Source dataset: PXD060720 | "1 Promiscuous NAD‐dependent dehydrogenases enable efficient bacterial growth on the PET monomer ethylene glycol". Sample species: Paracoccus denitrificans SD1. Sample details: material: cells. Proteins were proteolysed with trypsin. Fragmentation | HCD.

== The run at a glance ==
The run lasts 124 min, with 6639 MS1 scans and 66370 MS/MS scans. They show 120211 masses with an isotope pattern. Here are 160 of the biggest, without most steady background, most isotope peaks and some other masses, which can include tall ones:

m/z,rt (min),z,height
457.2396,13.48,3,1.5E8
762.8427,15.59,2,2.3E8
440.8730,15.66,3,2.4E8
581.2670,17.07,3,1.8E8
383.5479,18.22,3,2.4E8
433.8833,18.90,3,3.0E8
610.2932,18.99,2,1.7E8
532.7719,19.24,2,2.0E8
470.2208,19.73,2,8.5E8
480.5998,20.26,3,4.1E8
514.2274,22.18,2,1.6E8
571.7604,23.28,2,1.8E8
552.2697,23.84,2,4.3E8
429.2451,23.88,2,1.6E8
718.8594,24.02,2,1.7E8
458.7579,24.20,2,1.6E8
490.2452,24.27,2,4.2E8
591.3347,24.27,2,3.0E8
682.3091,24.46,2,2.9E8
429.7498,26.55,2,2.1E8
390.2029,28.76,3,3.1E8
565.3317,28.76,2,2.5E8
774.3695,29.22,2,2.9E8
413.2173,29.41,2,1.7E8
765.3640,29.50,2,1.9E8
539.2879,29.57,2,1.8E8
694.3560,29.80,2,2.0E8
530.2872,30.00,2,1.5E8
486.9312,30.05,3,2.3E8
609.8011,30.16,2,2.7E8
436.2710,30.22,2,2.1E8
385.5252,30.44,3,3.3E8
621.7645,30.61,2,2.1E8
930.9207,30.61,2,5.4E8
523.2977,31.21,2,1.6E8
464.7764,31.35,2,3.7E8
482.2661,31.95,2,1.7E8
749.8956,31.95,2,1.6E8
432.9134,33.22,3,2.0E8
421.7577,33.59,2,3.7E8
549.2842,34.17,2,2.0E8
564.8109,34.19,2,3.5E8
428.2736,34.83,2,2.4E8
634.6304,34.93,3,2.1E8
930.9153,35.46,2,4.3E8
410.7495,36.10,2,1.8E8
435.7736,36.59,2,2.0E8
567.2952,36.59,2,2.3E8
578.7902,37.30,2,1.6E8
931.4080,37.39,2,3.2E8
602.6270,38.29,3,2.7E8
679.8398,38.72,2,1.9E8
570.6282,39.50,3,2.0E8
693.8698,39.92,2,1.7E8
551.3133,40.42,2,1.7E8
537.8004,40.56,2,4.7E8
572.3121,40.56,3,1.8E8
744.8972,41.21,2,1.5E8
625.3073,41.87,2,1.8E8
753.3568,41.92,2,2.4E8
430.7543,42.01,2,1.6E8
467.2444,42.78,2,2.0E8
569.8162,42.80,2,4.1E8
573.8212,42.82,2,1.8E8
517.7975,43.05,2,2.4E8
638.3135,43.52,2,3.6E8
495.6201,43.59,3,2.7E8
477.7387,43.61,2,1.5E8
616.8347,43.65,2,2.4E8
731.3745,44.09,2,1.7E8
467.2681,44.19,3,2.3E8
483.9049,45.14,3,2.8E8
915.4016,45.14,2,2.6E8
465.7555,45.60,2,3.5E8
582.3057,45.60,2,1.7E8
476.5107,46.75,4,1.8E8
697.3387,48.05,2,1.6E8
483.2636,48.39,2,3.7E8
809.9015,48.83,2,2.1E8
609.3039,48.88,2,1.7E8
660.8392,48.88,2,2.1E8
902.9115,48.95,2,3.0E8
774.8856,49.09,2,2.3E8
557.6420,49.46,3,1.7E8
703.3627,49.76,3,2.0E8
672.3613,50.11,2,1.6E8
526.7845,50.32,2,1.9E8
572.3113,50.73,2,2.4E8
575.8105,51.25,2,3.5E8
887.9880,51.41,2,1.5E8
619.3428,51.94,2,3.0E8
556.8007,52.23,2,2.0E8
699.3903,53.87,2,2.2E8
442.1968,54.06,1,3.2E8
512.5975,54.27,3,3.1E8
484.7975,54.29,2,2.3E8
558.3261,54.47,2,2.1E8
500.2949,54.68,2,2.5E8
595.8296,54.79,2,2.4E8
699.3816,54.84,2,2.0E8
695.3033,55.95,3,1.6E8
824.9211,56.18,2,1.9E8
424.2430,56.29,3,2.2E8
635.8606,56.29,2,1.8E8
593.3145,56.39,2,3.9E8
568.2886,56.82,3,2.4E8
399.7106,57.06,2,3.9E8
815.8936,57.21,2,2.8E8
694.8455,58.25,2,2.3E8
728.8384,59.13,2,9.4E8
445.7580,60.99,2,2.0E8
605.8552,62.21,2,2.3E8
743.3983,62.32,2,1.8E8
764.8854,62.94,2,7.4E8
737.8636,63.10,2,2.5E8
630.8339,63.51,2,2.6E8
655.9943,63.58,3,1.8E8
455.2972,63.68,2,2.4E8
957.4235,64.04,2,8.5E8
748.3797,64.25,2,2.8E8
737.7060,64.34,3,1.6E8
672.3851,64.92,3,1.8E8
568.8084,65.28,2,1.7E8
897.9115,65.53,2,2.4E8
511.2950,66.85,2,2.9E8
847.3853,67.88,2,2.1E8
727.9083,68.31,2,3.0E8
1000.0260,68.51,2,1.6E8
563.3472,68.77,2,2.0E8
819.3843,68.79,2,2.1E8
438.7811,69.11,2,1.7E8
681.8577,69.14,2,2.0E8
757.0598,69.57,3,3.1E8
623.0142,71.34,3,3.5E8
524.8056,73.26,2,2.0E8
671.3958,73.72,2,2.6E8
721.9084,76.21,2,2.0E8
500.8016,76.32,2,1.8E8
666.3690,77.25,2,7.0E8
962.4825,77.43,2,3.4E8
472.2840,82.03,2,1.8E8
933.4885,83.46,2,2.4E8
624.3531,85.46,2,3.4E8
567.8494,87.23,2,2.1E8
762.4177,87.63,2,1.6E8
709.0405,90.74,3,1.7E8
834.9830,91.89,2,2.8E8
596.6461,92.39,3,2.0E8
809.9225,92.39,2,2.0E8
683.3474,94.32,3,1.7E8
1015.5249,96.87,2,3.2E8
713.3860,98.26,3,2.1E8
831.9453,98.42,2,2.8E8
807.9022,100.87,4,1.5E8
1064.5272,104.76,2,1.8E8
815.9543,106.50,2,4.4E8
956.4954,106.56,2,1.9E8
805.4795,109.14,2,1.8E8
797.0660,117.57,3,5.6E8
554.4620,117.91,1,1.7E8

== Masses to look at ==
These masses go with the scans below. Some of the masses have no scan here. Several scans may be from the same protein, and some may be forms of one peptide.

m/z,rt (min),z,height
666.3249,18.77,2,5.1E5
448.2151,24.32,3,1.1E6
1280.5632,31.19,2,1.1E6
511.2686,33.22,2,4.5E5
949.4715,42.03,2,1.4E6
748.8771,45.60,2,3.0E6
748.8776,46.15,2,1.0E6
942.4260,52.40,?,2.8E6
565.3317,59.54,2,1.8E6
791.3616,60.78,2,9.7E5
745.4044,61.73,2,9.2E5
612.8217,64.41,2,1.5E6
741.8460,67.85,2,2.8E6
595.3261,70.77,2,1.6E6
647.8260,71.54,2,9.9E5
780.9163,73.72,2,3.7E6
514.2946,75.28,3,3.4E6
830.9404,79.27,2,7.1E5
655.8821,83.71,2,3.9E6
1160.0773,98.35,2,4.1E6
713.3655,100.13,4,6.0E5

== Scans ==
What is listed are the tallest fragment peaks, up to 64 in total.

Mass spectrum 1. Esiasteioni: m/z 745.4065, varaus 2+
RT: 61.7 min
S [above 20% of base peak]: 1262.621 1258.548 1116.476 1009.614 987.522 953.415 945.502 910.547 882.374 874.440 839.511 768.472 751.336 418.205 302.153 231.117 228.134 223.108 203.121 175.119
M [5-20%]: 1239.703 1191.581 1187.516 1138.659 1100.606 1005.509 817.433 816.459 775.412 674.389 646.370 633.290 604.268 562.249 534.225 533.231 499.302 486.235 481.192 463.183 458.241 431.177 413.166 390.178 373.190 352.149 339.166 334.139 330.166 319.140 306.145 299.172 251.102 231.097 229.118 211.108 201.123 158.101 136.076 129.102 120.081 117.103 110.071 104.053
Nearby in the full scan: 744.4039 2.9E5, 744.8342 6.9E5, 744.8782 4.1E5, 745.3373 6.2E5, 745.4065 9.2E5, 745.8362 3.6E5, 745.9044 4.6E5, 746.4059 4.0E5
Peptide matches:
1. SYTEVAAPIAGVVGR: 0.99
From: Efflux transporter, RND family, MFP subunit (Pden_2941, A1B681)
Matched peaks: 136.08: imm Y; 175.12: y(1)+; 223.11: a(2)+; 251.10: b(2)+; 330.17: internal TEV; 334.14: b(3)-H2O+; 352.15: b(3)+; 463.18: b(4)-H2O+; 481.19: b(4)+; 562.25: b(5)-H2O+; 633.29: b(6)-H2O+; 768.47: y(8)+; 839.51: y(9)+; 910.55: y(10)+; 1009.61: y(11)+; 1138.66: y(12)+; 1239.70: y(13)+
Probable co-eluting peptide: VQAGEMVEFPGGIR [z=2] - 228.13: b(2)+; 299.17: b(3)+; 499.30: y(5)+; 646.37: y(6)+; 775.41: y(7)+; 1191.58: y(11)+; 1262.62: y(12)+

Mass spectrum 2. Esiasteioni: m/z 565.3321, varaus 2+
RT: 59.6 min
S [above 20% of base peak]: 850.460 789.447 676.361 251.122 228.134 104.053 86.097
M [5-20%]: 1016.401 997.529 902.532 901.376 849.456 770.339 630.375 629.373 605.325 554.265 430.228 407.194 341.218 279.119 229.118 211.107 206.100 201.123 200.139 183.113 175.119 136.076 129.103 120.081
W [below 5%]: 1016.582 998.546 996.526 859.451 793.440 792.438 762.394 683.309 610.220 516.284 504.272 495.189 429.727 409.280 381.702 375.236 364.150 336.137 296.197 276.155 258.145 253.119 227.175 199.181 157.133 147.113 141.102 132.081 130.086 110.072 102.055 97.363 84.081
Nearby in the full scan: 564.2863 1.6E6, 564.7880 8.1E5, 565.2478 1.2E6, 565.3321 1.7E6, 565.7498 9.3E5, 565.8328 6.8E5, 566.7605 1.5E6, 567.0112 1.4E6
Peptide matches:
1. LNLLATESIR: 0.99
From: Transcriptional regulator, MarR family (Pden_1198, A1B1A9)
Matched peaks: 86.10: imm L/I; 102.06: imm E; 175.12: y(1)+; 183.11: internal SI-H2O; 199.18: internal LL-CO; 200.14: a(2)+; 201.12: internal SI; 211.11: b(2)-NH3+; 227.18: internal LL; 228.13: b(2)+; 341.22: b(3)+; 375.24: y(3)+; 605.33: y(5)+; 676.36: y(6)+; 789.45: y(7)+; 902.53: y(8)+; 1016.58: y(9)+
Probable co-eluting peptide: IDMSEFMEK [z=2] - 147.11: y(1)+; 229.12: b(2)+; 276.16: y(2)+; 407.19: y(3)+; 554.27: y(4)+; 683.31: y(5)+; 770.34: y(6)+; 901.38: y(7)+; 1016.40: y(8)+

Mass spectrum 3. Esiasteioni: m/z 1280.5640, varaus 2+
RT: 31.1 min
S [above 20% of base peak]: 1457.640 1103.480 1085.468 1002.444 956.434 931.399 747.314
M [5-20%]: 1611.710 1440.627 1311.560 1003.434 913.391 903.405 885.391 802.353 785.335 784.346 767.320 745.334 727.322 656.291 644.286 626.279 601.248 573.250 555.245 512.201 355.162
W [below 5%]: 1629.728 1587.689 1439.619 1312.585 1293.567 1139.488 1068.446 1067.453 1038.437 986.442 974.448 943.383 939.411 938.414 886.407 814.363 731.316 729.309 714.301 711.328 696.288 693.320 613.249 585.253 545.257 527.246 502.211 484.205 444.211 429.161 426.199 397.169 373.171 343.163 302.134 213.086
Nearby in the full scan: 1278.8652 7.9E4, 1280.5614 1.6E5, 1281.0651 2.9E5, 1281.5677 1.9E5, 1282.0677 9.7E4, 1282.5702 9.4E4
Peptide matches: not identified

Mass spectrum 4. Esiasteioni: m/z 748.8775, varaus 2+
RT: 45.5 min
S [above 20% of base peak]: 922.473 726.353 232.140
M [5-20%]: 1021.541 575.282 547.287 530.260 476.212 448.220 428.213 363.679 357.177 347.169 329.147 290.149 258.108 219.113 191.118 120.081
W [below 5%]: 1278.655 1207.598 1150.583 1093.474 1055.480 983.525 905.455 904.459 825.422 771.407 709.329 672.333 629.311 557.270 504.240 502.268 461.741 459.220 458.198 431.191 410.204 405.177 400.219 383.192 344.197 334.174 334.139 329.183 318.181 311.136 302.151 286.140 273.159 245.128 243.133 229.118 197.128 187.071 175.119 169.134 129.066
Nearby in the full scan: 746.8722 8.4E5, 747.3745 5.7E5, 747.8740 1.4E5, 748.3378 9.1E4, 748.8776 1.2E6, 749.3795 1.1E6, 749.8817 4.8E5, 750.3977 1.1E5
Peptide matches:
1. FAAGEVPVPGPQN(+0.98)GR: 0.98
From: NADH-quinone oxidoreductase chain 2 (nqo2, P29914)
Matched peaks: 120.08: imm F; 129.07: internal AG; 169.13: internal VP-CO; 175.12: y(1)+; 187.07: internal GE; 191.12: a(2)+; 197.13: internal VP; 219.11: b(2)+; 229.12: internal EV; 232.14: y(2)+; 258.11: internal AGE; 286.14: internal GEV; 290.15: b(3)+; 329.15: internal AAGE; 347.17: b(4)+; 357.18: internal AGEV; 363.68: y(7)++; 383.19: internal GEVP; 448.22: a(5)+; 458.20: b(5)-H2O+; 461.74: y(9)++; 476.21: b(5)+; 547.29: a(6)+; 557.27: b(6)-H2O+; 575.28: b(6)+; 672.33: b(7)+; 709.33: y(7)-NH3+; 726.35: y(7)+; 771.41: b(8)+; 825.42: y(8)+; 905.46: y(9)-NH3+; 922.47: y(9)+; 1021.54: y(10)+; 1150.58: b(12)+; 1207.60: y(12)+; 1278.66: y(13)+

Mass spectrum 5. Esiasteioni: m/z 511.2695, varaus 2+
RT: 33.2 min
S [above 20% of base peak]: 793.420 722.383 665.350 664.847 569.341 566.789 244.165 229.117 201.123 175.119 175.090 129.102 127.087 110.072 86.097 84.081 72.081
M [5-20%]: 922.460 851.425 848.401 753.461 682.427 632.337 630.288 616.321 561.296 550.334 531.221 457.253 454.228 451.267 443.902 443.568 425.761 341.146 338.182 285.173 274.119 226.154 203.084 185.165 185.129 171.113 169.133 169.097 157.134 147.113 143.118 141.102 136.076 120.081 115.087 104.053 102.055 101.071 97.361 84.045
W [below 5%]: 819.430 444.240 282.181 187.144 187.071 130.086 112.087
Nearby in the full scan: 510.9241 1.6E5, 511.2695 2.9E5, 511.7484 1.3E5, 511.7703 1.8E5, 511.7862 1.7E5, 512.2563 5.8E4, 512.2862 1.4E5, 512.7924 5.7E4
Peptide matches:
1. VEAGDVLYR: 0.99
From: Efflux transporter, RND family, MFP subunit (Pden_2941, A1B681)
Matched peaks: 72.08: imm V; 84.05: imm E-H2O; 86.10: imm L/I; 102.06: imm E; 112.09: imm R-NH3; 136.08: imm Y; 175.12: y(1)+; 201.12: a(2)+; 229.12: b(2)+; 338.18: y(2)+; 451.27: y(3)+; 550.33: y(4)+; 722.38: y(6)+; 793.42: y(7)+; 922.46: y(8)+
Probable co-eluting peptide: GDPALPPVTR [z=2] - 341.15: b(4)+; 454.23: b(5)+; 569.34: y(5)+; 682.43: y(6)+; 753.46: y(7)+

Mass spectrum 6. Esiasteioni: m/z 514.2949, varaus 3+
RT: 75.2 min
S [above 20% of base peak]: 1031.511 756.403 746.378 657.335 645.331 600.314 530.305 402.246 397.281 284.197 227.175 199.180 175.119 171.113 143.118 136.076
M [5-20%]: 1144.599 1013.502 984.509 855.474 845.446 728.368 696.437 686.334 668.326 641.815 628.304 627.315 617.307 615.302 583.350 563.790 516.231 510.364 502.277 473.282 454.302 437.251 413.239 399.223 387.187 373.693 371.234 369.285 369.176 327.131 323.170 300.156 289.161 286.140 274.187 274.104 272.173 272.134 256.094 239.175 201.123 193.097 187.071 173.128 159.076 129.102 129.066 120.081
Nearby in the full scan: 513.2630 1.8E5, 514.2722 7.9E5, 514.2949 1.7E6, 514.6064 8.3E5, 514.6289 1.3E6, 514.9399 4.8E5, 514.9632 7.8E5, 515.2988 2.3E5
Peptide matches: unidentified

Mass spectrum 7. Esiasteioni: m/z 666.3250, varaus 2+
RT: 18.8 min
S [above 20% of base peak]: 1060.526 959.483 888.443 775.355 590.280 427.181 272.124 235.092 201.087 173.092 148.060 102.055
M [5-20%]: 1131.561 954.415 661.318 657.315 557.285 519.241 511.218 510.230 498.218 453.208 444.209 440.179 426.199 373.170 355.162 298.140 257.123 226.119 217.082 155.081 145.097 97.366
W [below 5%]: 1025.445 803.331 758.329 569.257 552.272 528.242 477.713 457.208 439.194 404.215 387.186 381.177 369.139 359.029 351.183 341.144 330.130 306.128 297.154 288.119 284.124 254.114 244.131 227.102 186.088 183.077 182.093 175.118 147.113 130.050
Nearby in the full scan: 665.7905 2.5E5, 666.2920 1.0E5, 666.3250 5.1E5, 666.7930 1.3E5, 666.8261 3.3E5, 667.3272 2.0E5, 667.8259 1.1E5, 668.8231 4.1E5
Peptide matches:
1. AEATALNAADQEK: 0.99
From: Efflux transporter, RND family, MFP subunit (Pden_2941, A1B681)
Matched peaks: 102.06: imm E; 147.11: y(1)+; 173.09: a(2)+; 183.08: b(2)-H2O+; 186.09: internal NA; 201.09: b(2)+; 244.13: a(3)+; 254.11: b(3)-H2O+; 257.12: internal NAA; 272.12: b(3)+; 355.16: b(4)-H2O+; 373.17: b(4)+; 387.19: y(3)-NH3+; 404.22: y(3)+; 426.20: b(5)-H2O+; 444.21: b(5)+; 519.24: y(4)+; 557.29: b(6)+; 590.28: y(5)+; 657.32: prec-H2O++; 661.32: y(6)+; 758.33: y(7)-NH3+; 775.36: y(7)+; 888.44: y(8)+; 959.48: y(9)+; 1060.53: y(10)+; 1131.56: y(11)+

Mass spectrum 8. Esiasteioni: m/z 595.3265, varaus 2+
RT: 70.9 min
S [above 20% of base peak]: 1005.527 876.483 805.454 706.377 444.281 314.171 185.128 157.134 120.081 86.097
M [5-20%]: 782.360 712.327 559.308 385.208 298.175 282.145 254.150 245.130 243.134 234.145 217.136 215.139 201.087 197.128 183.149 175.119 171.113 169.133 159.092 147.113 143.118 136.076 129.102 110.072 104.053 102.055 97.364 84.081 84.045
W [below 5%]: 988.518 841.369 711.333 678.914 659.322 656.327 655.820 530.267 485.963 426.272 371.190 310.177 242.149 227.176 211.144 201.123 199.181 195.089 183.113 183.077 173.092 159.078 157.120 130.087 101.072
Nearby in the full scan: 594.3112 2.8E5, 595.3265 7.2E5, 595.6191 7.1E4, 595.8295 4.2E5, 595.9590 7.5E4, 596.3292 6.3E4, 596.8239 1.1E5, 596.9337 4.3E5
Peptide matches:
1. ALEAVFDPLSK: 0.99
From: Transcriptional regulator, MarR family (Pden_1198, A1B1A9)
Matched peaks: 84.05: imm E-H2O; 84.08: imm K-NH3; 86.10: imm L/I; 102.06: imm E; 120.08: imm F; 129.10: y(1)-H2O+; 130.09: y(1)-NH3+; 143.12: internal AV-CO; 147.11: y(1)+; 157.13: a(2)+; 171.11: internal AV; 173.09: internal EA-CO; 183.08: internal EA-H2O; 183.11: internal LS-H2O; 183.15: internal PL-CO; 185.13: b(2)+; 201.09: internal EA; 201.12: internal LS; 211.14: internal PL; 215.14: internal LE-CO; 234.15: y(2)+; 243.13: internal LE; 298.18: internal PLS; 314.17: b(3)+; 385.21: b(4)+; 426.27: y(4)-H2O+; 444.28: y(4)+; 559.31: y(5)+; 706.38: y(6)+; 876.48: y(8)+; 1005.53: y(9)+

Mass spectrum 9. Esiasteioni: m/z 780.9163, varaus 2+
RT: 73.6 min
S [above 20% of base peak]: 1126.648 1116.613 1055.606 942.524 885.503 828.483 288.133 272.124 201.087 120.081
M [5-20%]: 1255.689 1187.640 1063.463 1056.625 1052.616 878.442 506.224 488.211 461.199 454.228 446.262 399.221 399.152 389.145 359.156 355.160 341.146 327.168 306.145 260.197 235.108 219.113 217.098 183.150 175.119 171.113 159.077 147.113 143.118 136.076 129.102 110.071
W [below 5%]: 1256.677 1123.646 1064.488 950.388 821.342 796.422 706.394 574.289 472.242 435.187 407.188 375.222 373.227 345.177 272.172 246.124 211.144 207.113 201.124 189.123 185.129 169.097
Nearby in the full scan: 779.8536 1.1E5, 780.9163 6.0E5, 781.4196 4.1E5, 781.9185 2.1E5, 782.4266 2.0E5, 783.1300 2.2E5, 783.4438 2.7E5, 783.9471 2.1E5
Peptide matches:
1. FSAEALGGPTALADLK: 0.99
From: NADH-quinone oxidoreductase chain 2 (nqo2, P29914)
Matched peaks: 120.08: imm F; 129.10: y(1)-H2O+; 143.12: internal LG-CO; 147.11: y(1)+; 159.08: internal SA; 171.11: internal LG; 185.13: internal AL; 201.09: internal AE; 207.11: a(2)+; 217.10: b(2)-H2O+; 235.11: b(2)+; 260.20: y(2)+; 272.12: internal AEA; 288.13: b(3)-H2O+; 306.15: b(3)+; 327.17: internal GPTA; 359.16: internal SAEA; 375.22: y(3)+; 435.19: b(4)+; 446.26: y(4)+; 488.21: b(5)-H2O+; 506.22: b(5)+; 828.48: y(8)+; 885.50: y(9)+; 942.52: y(10)+; 1055.61: y(11)+; 1126.65: y(12)+; 1255.69: y(13)+

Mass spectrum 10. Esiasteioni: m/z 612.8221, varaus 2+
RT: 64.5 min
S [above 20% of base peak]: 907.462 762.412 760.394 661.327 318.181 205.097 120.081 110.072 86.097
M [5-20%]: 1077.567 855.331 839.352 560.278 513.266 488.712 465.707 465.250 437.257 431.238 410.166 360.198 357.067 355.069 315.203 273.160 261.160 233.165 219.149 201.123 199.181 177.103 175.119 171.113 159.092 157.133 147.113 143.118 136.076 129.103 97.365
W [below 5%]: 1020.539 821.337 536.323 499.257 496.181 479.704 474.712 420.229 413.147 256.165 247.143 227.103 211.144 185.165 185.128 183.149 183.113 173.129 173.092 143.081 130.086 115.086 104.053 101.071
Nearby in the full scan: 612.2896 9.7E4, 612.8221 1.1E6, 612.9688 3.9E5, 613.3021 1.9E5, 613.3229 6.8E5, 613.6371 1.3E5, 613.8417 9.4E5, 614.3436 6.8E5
Peptide matches:
1. FGLFVTEAGQR: 0.99
From: Transcriptional regulator, MarR family (Pden_1198, A1B1A9)
Matched peaks: 86.10: imm L/I; 101.07: imm Q; 120.08: imm F; 143.12: internal GL-CO; 171.11: internal GL; 173.13: internal VT-CO; 175.12: y(1)+; 177.10: a(2)+; 183.11: internal VT-H2O; 201.12: internal VT; 205.10: b(2)+; 219.15: internal FV-CO; 233.17: internal LF-CO; 247.14: internal FV; 261.16: internal LF; 318.18: b(3)+; 360.20: y(3)+; 431.24: y(4)+; 437.26: a(4)+; 465.25: b(4)+; 560.28: y(5)+; 661.33: y(6)+; 760.39: y(7)+; 907.46: y(8)+; 1020.54: y(9)+; 1077.57: y(10)+

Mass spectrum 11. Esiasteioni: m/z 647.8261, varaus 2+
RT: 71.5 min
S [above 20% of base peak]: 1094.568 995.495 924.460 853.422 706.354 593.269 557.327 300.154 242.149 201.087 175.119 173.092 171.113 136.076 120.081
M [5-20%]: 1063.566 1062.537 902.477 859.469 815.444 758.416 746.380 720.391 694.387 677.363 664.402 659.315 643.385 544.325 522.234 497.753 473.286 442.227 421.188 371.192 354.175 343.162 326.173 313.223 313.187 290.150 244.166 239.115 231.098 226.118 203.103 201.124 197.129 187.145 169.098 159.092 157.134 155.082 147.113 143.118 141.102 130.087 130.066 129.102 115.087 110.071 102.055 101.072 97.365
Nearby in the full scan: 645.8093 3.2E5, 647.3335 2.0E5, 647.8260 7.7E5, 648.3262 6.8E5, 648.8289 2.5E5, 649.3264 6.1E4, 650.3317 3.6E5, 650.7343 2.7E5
Peptide matches:
1. AEVAAFIATMDR: 0.99
From: Transcriptional regulator, MarR family (Pden_1198, A1B1A9)
Matched peaks: 102.06: imm E; 120.08: imm F; 143.12: internal VA-CO; 171.11: internal VA; 173.09: a(2)+; 175.12: y(1)+; 201.09: b(2)+; 242.15: internal VAA; 290.15: y(2)+; 300.15: b(3)+; 371.19: b(4)+; 421.19: y(3)+; 442.23: b(5)+; 522.23: y(4)+; 593.27: y(5)+; 706.35: y(6)+; 853.42: y(7)+; 924.46: y(8)+; 995.50: y(9)+; 1094.57: y(10)+

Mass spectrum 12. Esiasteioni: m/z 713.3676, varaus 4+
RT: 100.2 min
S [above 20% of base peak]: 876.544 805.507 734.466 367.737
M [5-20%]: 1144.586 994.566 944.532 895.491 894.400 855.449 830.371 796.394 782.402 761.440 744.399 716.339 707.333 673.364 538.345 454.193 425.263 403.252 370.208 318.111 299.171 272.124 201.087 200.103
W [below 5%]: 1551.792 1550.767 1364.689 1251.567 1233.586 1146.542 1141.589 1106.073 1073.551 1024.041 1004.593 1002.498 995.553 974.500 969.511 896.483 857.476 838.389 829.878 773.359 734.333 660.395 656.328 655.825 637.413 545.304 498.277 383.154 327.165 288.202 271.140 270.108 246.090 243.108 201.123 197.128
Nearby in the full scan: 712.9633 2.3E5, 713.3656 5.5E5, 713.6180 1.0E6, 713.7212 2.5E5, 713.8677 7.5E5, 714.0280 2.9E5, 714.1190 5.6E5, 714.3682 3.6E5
Peptide matches:
1. AVQAAEAYVFHIWDMNQAAPVLHIR: 0.99
From: Protein NO VEIN C-terminal domain-containing protein (Pden_3842, A1B8R4)
Matched peaks: 197.13: internal PV; 200.10: internal QA; 201.09: internal AE; 243.11: internal NQ; 246.09: internal MN; 271.14: internal QAA; 272.12: internal AAE; 288.20: y(2)+; 299.17: b(3)+; 367.74: y(6)++; 370.21: b(4)+; 403.25: y(7)++; 425.26: y(3)+; 538.35: y(4)+; 637.41: y(5)+; 734.47: y(6)+; 805.51: y(7)+; 876.54: y(8)+; 974.50: y(16)++; 1004.59: y(9)+; 1024.04: y(17)++; 1364.69: y(12)+; 1550.77: y(13)+

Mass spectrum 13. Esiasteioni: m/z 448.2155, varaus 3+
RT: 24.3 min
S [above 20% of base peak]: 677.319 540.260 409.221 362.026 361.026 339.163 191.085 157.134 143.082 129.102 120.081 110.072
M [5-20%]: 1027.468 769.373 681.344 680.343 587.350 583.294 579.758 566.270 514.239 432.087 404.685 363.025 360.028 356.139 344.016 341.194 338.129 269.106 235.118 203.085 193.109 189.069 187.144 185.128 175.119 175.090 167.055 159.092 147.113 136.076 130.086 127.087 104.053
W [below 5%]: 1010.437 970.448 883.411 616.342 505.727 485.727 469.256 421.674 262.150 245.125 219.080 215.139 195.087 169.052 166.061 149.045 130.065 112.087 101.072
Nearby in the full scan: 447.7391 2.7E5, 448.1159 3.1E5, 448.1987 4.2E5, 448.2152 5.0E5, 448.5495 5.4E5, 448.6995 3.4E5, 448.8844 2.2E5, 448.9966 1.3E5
Peptide matches:
1. IAMGSNWNQGHK: 0.99
From: L,D-TPase catalytic domain-containing protein (Pden_0044, A1AY17)
Matched peaks: 101.07: imm Q; 104.05: imm M; 110.07: imm H; 129.10: y(1)-H2O+; 130.09: y(1)-NH3+; 147.11: y(1)+; 157.13: a(2)+; 159.09: imm W; 185.13: b(2)+; 341.19: y(3)+; 469.26: y(4)+; 485.73: y(8)++; 505.73: y(9)-NH3++; 514.24: y(9)++; 566.27: y(5)-NH3+; 579.76: y(10)++; 583.29: y(5)+; 769.37: y(6)+; 883.41: y(7)+; 970.45: y(8)+; 1010.44: y(9)-NH3+; 1027.47: y(9)+

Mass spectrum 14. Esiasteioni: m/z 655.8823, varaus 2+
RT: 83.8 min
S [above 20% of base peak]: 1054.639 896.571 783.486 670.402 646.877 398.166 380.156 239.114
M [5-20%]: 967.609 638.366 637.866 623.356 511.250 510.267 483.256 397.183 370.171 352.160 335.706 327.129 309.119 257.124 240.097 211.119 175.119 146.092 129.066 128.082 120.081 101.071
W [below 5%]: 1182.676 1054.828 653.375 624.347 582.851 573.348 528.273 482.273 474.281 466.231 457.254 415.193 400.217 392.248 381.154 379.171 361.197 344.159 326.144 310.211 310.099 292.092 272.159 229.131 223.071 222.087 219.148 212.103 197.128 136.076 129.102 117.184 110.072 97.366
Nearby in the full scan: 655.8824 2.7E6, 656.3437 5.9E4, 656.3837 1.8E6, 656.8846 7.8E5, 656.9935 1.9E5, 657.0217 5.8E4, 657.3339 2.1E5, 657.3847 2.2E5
Peptide matches:
1. QQSAIIPVLWR: 0.99
From: NADH-quinone oxidoreductase chain 2 (nqo2, P29914)
Matched peaks: 101.07: a(1)+; 175.12: y(1)+; 197.13: internal PV; 229.13: a(2)+; 239.11: b(2)-H2O+; 240.10: b(2)-NH3+; 257.12: b(2)+; 272.16: internal SAI; 310.21: internal IPV; 326.14: b(3)-H2O+; 327.13: b(3)-NH3+; 335.71: y(5)++; 344.16: b(3)+; 361.20: y(2)+; 392.25: y(6)++; 397.18: b(4)-H2O+; 398.17: b(4)-NH3+; 400.22: internal QSAI; 415.19: b(4)+; 457.25: y(3)-NH3+; 474.28: y(3)+; 510.27: b(5)-H2O+; 511.25: b(5)-NH3+; 528.27: b(5)+; 573.35: y(4)+; 582.85: y(10)-H2O++; 623.36: b(6)-H2O+; 646.88: prec-H2O++; 653.38: y(5)-NH3+; 670.40: y(5)+; 783.49: y(6)+; 896.57: y(7)+; 967.61: y(8)+; 1054.64: y(9)+

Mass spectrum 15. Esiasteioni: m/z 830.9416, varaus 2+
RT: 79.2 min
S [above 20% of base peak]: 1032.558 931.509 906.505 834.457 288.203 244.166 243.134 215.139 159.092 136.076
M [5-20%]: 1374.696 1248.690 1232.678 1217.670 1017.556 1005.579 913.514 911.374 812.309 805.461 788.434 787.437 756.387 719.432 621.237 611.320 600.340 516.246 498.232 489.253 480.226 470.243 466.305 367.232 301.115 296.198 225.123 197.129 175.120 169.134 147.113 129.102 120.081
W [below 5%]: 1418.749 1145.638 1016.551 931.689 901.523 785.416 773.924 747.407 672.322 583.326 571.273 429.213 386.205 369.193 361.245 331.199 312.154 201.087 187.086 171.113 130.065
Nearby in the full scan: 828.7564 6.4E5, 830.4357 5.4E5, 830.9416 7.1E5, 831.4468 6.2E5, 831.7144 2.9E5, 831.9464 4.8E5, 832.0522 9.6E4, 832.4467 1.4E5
Peptide matches:
1. EIWSLTPN(+0.98)GTSITIK: 0.99
From: L,D-TPase catalytic domain-containing protein (Pden_0044, A1AY17)
Matched peaks: 129.10: y(1)-H2O+; 147.11: y(1)+; 159.09: imm W; 215.14: a(2)+; 225.12: b(2)-H2O+; 243.13: b(2)+; 361.25: y(3)+; 429.21: b(3)+; 498.23: b(4)-H2O+; 516.25: b(4)+; 571.27: internal PN(+0.98)GTSI; 611.32: b(5)-H2O+; 719.43: y(7)+; 834.46: y(8)+; 931.51: y(9)+; 1032.56: y(10)+; 1145.64: y(11)+; 1232.68: y(12)+; 1418.75: y(13)+

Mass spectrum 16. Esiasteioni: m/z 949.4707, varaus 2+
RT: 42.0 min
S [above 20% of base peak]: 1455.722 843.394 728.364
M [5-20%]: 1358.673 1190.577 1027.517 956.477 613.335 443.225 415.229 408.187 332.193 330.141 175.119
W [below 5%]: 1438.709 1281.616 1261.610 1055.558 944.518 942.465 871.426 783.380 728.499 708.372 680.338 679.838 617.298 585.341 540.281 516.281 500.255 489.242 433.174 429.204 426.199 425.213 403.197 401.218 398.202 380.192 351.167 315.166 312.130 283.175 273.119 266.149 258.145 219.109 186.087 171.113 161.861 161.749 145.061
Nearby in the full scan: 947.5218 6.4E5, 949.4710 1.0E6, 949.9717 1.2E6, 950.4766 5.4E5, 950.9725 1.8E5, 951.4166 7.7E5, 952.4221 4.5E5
Peptide matches:
1. IGSGQPPAYALPEQQADR: 0.99
From: L,D-TPase catalytic domain-containing protein (Pden_0044, A1AY17)
Matched peaks: 145.06: internal GS; 171.11: b(2)+; 175.12: y(1)+; 186.09: internal GQ; 258.15: b(3)+; 266.15: internal PPA; 273.12: y(2)-NH3+; 315.17: b(4)+; 330.14: internal GSGQ; 380.19: internal GQPP; 403.20: internal PAYA; 415.23: a(5)+; 425.21: b(5)-H2O+; 426.20: b(5)-NH3+; 443.23: b(5)+; 489.24: y(4)+; 516.28: internal PAYAL; 540.28: b(6)+; 613.34: internal PPAYAL; 617.30: y(5)+; 679.84: y(12)++; 680.34: y(12)++ isotope; 708.37: b(8)+; 728.36: y(13)++; 783.38: y(14)-H2O++; 843.39: y(7)+; 871.43: b(9)+; 942.47: b(10)+; 956.48: y(8)+; 1027.52: y(9)+; 1055.56: b(11)+; 1190.58: y(10)+; 1261.61: y(11)+; 1358.67: y(12)+; 1455.72: y(13)+

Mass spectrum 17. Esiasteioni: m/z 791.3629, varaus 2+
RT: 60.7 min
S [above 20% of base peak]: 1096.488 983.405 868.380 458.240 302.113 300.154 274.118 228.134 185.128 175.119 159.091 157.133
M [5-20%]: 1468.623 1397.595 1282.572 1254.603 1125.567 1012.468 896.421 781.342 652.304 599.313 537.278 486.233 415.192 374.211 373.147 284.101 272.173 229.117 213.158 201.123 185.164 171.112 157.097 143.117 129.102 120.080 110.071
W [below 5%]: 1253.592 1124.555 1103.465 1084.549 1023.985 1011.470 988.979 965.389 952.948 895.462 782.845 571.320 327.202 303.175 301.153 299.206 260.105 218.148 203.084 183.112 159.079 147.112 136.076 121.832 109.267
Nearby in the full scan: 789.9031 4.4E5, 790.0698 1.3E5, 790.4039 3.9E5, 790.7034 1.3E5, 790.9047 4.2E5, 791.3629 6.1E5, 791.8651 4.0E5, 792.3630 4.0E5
Peptide matches:
1. LADWLDSEDYAQR: 0.99
From: Transcriptional regulator, MarR family (Pden_1198, A1B1A9)
Matched peaks: 136.08: imm Y; 157.13: a(2)+; 159.09: imm W; 175.12: y(1)+; 185.13: b(2)+; 201.12: internal LD-CO; 229.12: internal LD; 274.12: internal DW-CO; 300.15: b(3)+; 302.11: internal DW; 303.18: y(2)+; 373.15: internal ADW; 374.21: y(3)+; 458.24: a(4)+; 486.23: b(4)+; 537.28: y(4)+; 571.32: a(5)+; 599.31: b(5)+; 652.30: y(5)+; 781.34: y(6)+; 782.85: prec-NH3++; 868.38: y(7)+; 965.39: y(8)-H2O+; 983.41: y(8)+; 1096.49: y(9)+; 1282.57: y(10)+; 1397.60: y(11)+; 1468.62: y(12)+

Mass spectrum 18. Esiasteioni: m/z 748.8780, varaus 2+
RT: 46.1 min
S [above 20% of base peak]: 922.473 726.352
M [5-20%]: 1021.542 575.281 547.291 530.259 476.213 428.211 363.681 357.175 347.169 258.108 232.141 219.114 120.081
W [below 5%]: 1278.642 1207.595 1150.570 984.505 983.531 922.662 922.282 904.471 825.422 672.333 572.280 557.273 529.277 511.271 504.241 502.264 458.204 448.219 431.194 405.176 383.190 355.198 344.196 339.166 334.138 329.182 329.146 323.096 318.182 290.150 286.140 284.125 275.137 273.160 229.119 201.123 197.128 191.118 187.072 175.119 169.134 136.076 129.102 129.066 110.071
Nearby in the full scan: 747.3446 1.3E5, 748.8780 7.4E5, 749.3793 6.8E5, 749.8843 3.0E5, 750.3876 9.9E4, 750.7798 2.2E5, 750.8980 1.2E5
Same precursor as scan 4. Recurring here: scan 4's y(2)+, y(7)+, y(7)++, y(8)+, y(9)+, y(10)+, y(12)+ and y(13)+.
Peptide matches:
1. FAAGEVPVPGPQN(+0.98)GR: 0.95
From: NADH-quinone oxidoreductase chain 2 (nqo2, P29914)
Matched peaks: 120.08: imm F; 129.07: internal AG; 169.13: internal VP-CO; 175.12: y(1)+; 187.07: internal GE; 191.12: a(2)+; 197.13: internal VP; 201.12: internal EV-CO; 219.11: b(2)+; 229.12: internal EV; 232.14: y(2)+; 258.11: internal AGE; 286.14: internal GEV; 290.15: b(3)+; 329.15: internal AAGE; 347.17: b(4)+; 357.18: internal AGEV; 363.68: y(7)++; 383.19: internal GEVP; 448.22: a(5)+; 458.20: b(5)-H2O+; 476.21: b(5)+; 511.27: y(10)++; 547.29: a(6)+; 557.27: b(6)-H2O+; 572.28: y(5)+; 575.28: b(6)+; 672.33: b(7)+; 726.35: y(7)+; 825.42: y(8)+; 922.47: y(9)+; 1021.54: y(10)+; 1207.60: y(12)+; 1278.64: y(13)+

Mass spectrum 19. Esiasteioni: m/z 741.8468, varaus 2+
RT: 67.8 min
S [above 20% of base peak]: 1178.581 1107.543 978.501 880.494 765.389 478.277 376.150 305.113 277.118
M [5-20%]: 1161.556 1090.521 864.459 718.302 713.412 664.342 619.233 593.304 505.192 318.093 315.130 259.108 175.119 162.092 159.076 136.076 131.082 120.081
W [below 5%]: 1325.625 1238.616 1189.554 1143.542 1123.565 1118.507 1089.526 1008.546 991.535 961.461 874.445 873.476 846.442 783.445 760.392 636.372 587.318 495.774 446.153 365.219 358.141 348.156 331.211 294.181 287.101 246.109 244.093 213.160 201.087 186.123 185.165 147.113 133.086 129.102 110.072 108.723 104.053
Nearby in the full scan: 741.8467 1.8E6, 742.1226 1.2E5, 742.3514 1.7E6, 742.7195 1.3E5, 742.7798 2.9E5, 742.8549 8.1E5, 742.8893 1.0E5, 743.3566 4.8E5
Peptide matches: none found

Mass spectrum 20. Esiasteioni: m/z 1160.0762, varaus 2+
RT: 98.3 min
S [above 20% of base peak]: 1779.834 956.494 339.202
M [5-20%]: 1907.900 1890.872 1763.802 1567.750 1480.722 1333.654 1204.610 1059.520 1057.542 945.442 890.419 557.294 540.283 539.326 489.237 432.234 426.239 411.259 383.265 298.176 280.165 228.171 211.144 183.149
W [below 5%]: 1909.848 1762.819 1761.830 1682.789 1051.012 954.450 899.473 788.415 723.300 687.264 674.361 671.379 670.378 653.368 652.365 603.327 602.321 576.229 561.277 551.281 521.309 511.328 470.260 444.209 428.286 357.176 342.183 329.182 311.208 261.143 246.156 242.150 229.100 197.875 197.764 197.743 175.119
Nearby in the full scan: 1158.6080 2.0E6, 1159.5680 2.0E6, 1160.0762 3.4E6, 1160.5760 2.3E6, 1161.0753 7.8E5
Peptide matches:
1. LSPIQPDSFEFTPANLEWAR as its M+1 isotope: 0.99
From: NADH-quinone oxidoreductase chain 2 (nqo2, P29914)
Matched peaks: 175.12: y(1)+; 183.15: internal PI-CO; 211.14: internal PI; 242.15: internal IQ; 246.16: y(2)+; 280.17: b(3)-H2O+; 298.18: b(3)+; 339.20: internal PIQ; 357.18: internal NLE; 383.27: a(4)+; 411.26: b(4)+; 432.23: y(3)+; 521.31: b(5)-H2O+; 551.28: internal PIQPD; 561.28: y(4)+; 576.23: internal PDSFE; 674.36: y(5)+; 723.30: internal PDSFEF; 890.42: y(15)++; 945.44: y(16)-H2O++; 954.45: y(16)++; 956.49: y(8)+; 1051.01: y(18)-NH3++; 1057.54: y(9)+; 1059.52: y(18)++; 1204.61: y(10)+; 1333.65: y(11)+; 1480.72: y(12)+; 1567.75: y(13)+; 1682.79: y(14)+; 1761.83: y(15)-H2O+; 1762.82: y(15)-NH3+; 1779.83: y(15)+; 1890.87: y(16)-NH3+; 1907.90: y(16)+

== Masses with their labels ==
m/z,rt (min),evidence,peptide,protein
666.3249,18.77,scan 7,AEATALNAADQEK,"Efflux transporter, RND family, MFP subunit (A1B681)"
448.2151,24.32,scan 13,IAMGSNWNQGHK,"L,D-TPase catalytic domain-containing protein (A1AY17)"
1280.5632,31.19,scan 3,unknown,-
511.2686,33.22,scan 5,VEAGDVLYR,"Efflux transporter, RND family, MFP subunit (A1B681)"
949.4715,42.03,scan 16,IGSGQPPAYALPEQQADR,"L,D-TPase catalytic domain-containing protein (A1AY17)"
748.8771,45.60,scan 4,FAAGEVPVPGPQN(+0.98)GR,nqo2
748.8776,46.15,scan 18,FAAGEVPVPGPQN(+0.98)GR,nqo2
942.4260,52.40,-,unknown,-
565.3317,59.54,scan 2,LNLLATESIR,"Transcriptional regulator, MarR family (A1B1A9)"
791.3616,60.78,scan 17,LADWLDSEDYAQR,"Transcriptional regulator, MarR family (A1B1A9)"
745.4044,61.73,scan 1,SYTEVAAPIAGVVGR,"Efflux transporter, RND family, MFP subunit (A1B681)"
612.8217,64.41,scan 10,FGLFVTEAGQR,"Transcriptional regulator, MarR family (A1B1A9)"
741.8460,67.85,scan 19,unknown,-
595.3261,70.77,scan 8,ALEAVFDPLSK,"Transcriptional regulator, MarR family (A1B1A9)"
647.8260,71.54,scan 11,AEVAAFIATMDR,"Transcriptional regulator, MarR family (A1B1A9)"
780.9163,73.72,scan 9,FSAEALGGPTALADLK,nqo2
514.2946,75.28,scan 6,unknown,-
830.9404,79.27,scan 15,EIWSLTPN(+0.98)GTSITIK,"L,D-TPase catalytic domain-containing protein (A1AY17)"
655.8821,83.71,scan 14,QQSAIIPVLWR,nqo2
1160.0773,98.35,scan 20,LSPIQPDSFEFTPANLEWAR as its M+1 isotope,nqo2
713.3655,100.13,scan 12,AVQAAEAYVFHIWDMNQAAPVLHIR,Protein NO VEIN C-terminal domain-containing protein (A1B8R4)

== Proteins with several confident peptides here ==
- Scans 1, 5 and 7: 3 peptides of Efflux transporter, RND family, MFP subunit (Pden_2941, A1B681). These scans cover residues 81-89, 109-121 and 166-180 of its 397 residues.
- Scans 2, 8, 10, 11 and 17: 5 peptides of Transcriptional regulator, MarR family (Pden_1198, A1B1A9). These scans cover residues 18-27, 97-107 and 119-154 of its 170 residues.
- Scans 4, 9, 14, 18 and 20: 4 peptides of NADH-quinone oxidoreductase chain 2 (nqo2, P29914). These scans cover residues 5-24, 35-45 and 169-199 of its 239 residues.
- Scans 13, 15 and 16: 3 peptides of L,D-TPase catalytic domain-containing protein (Pden_0044, A1AY17). These scans cover residues 30-47, 71-82 and 169-183 of its 188 residues.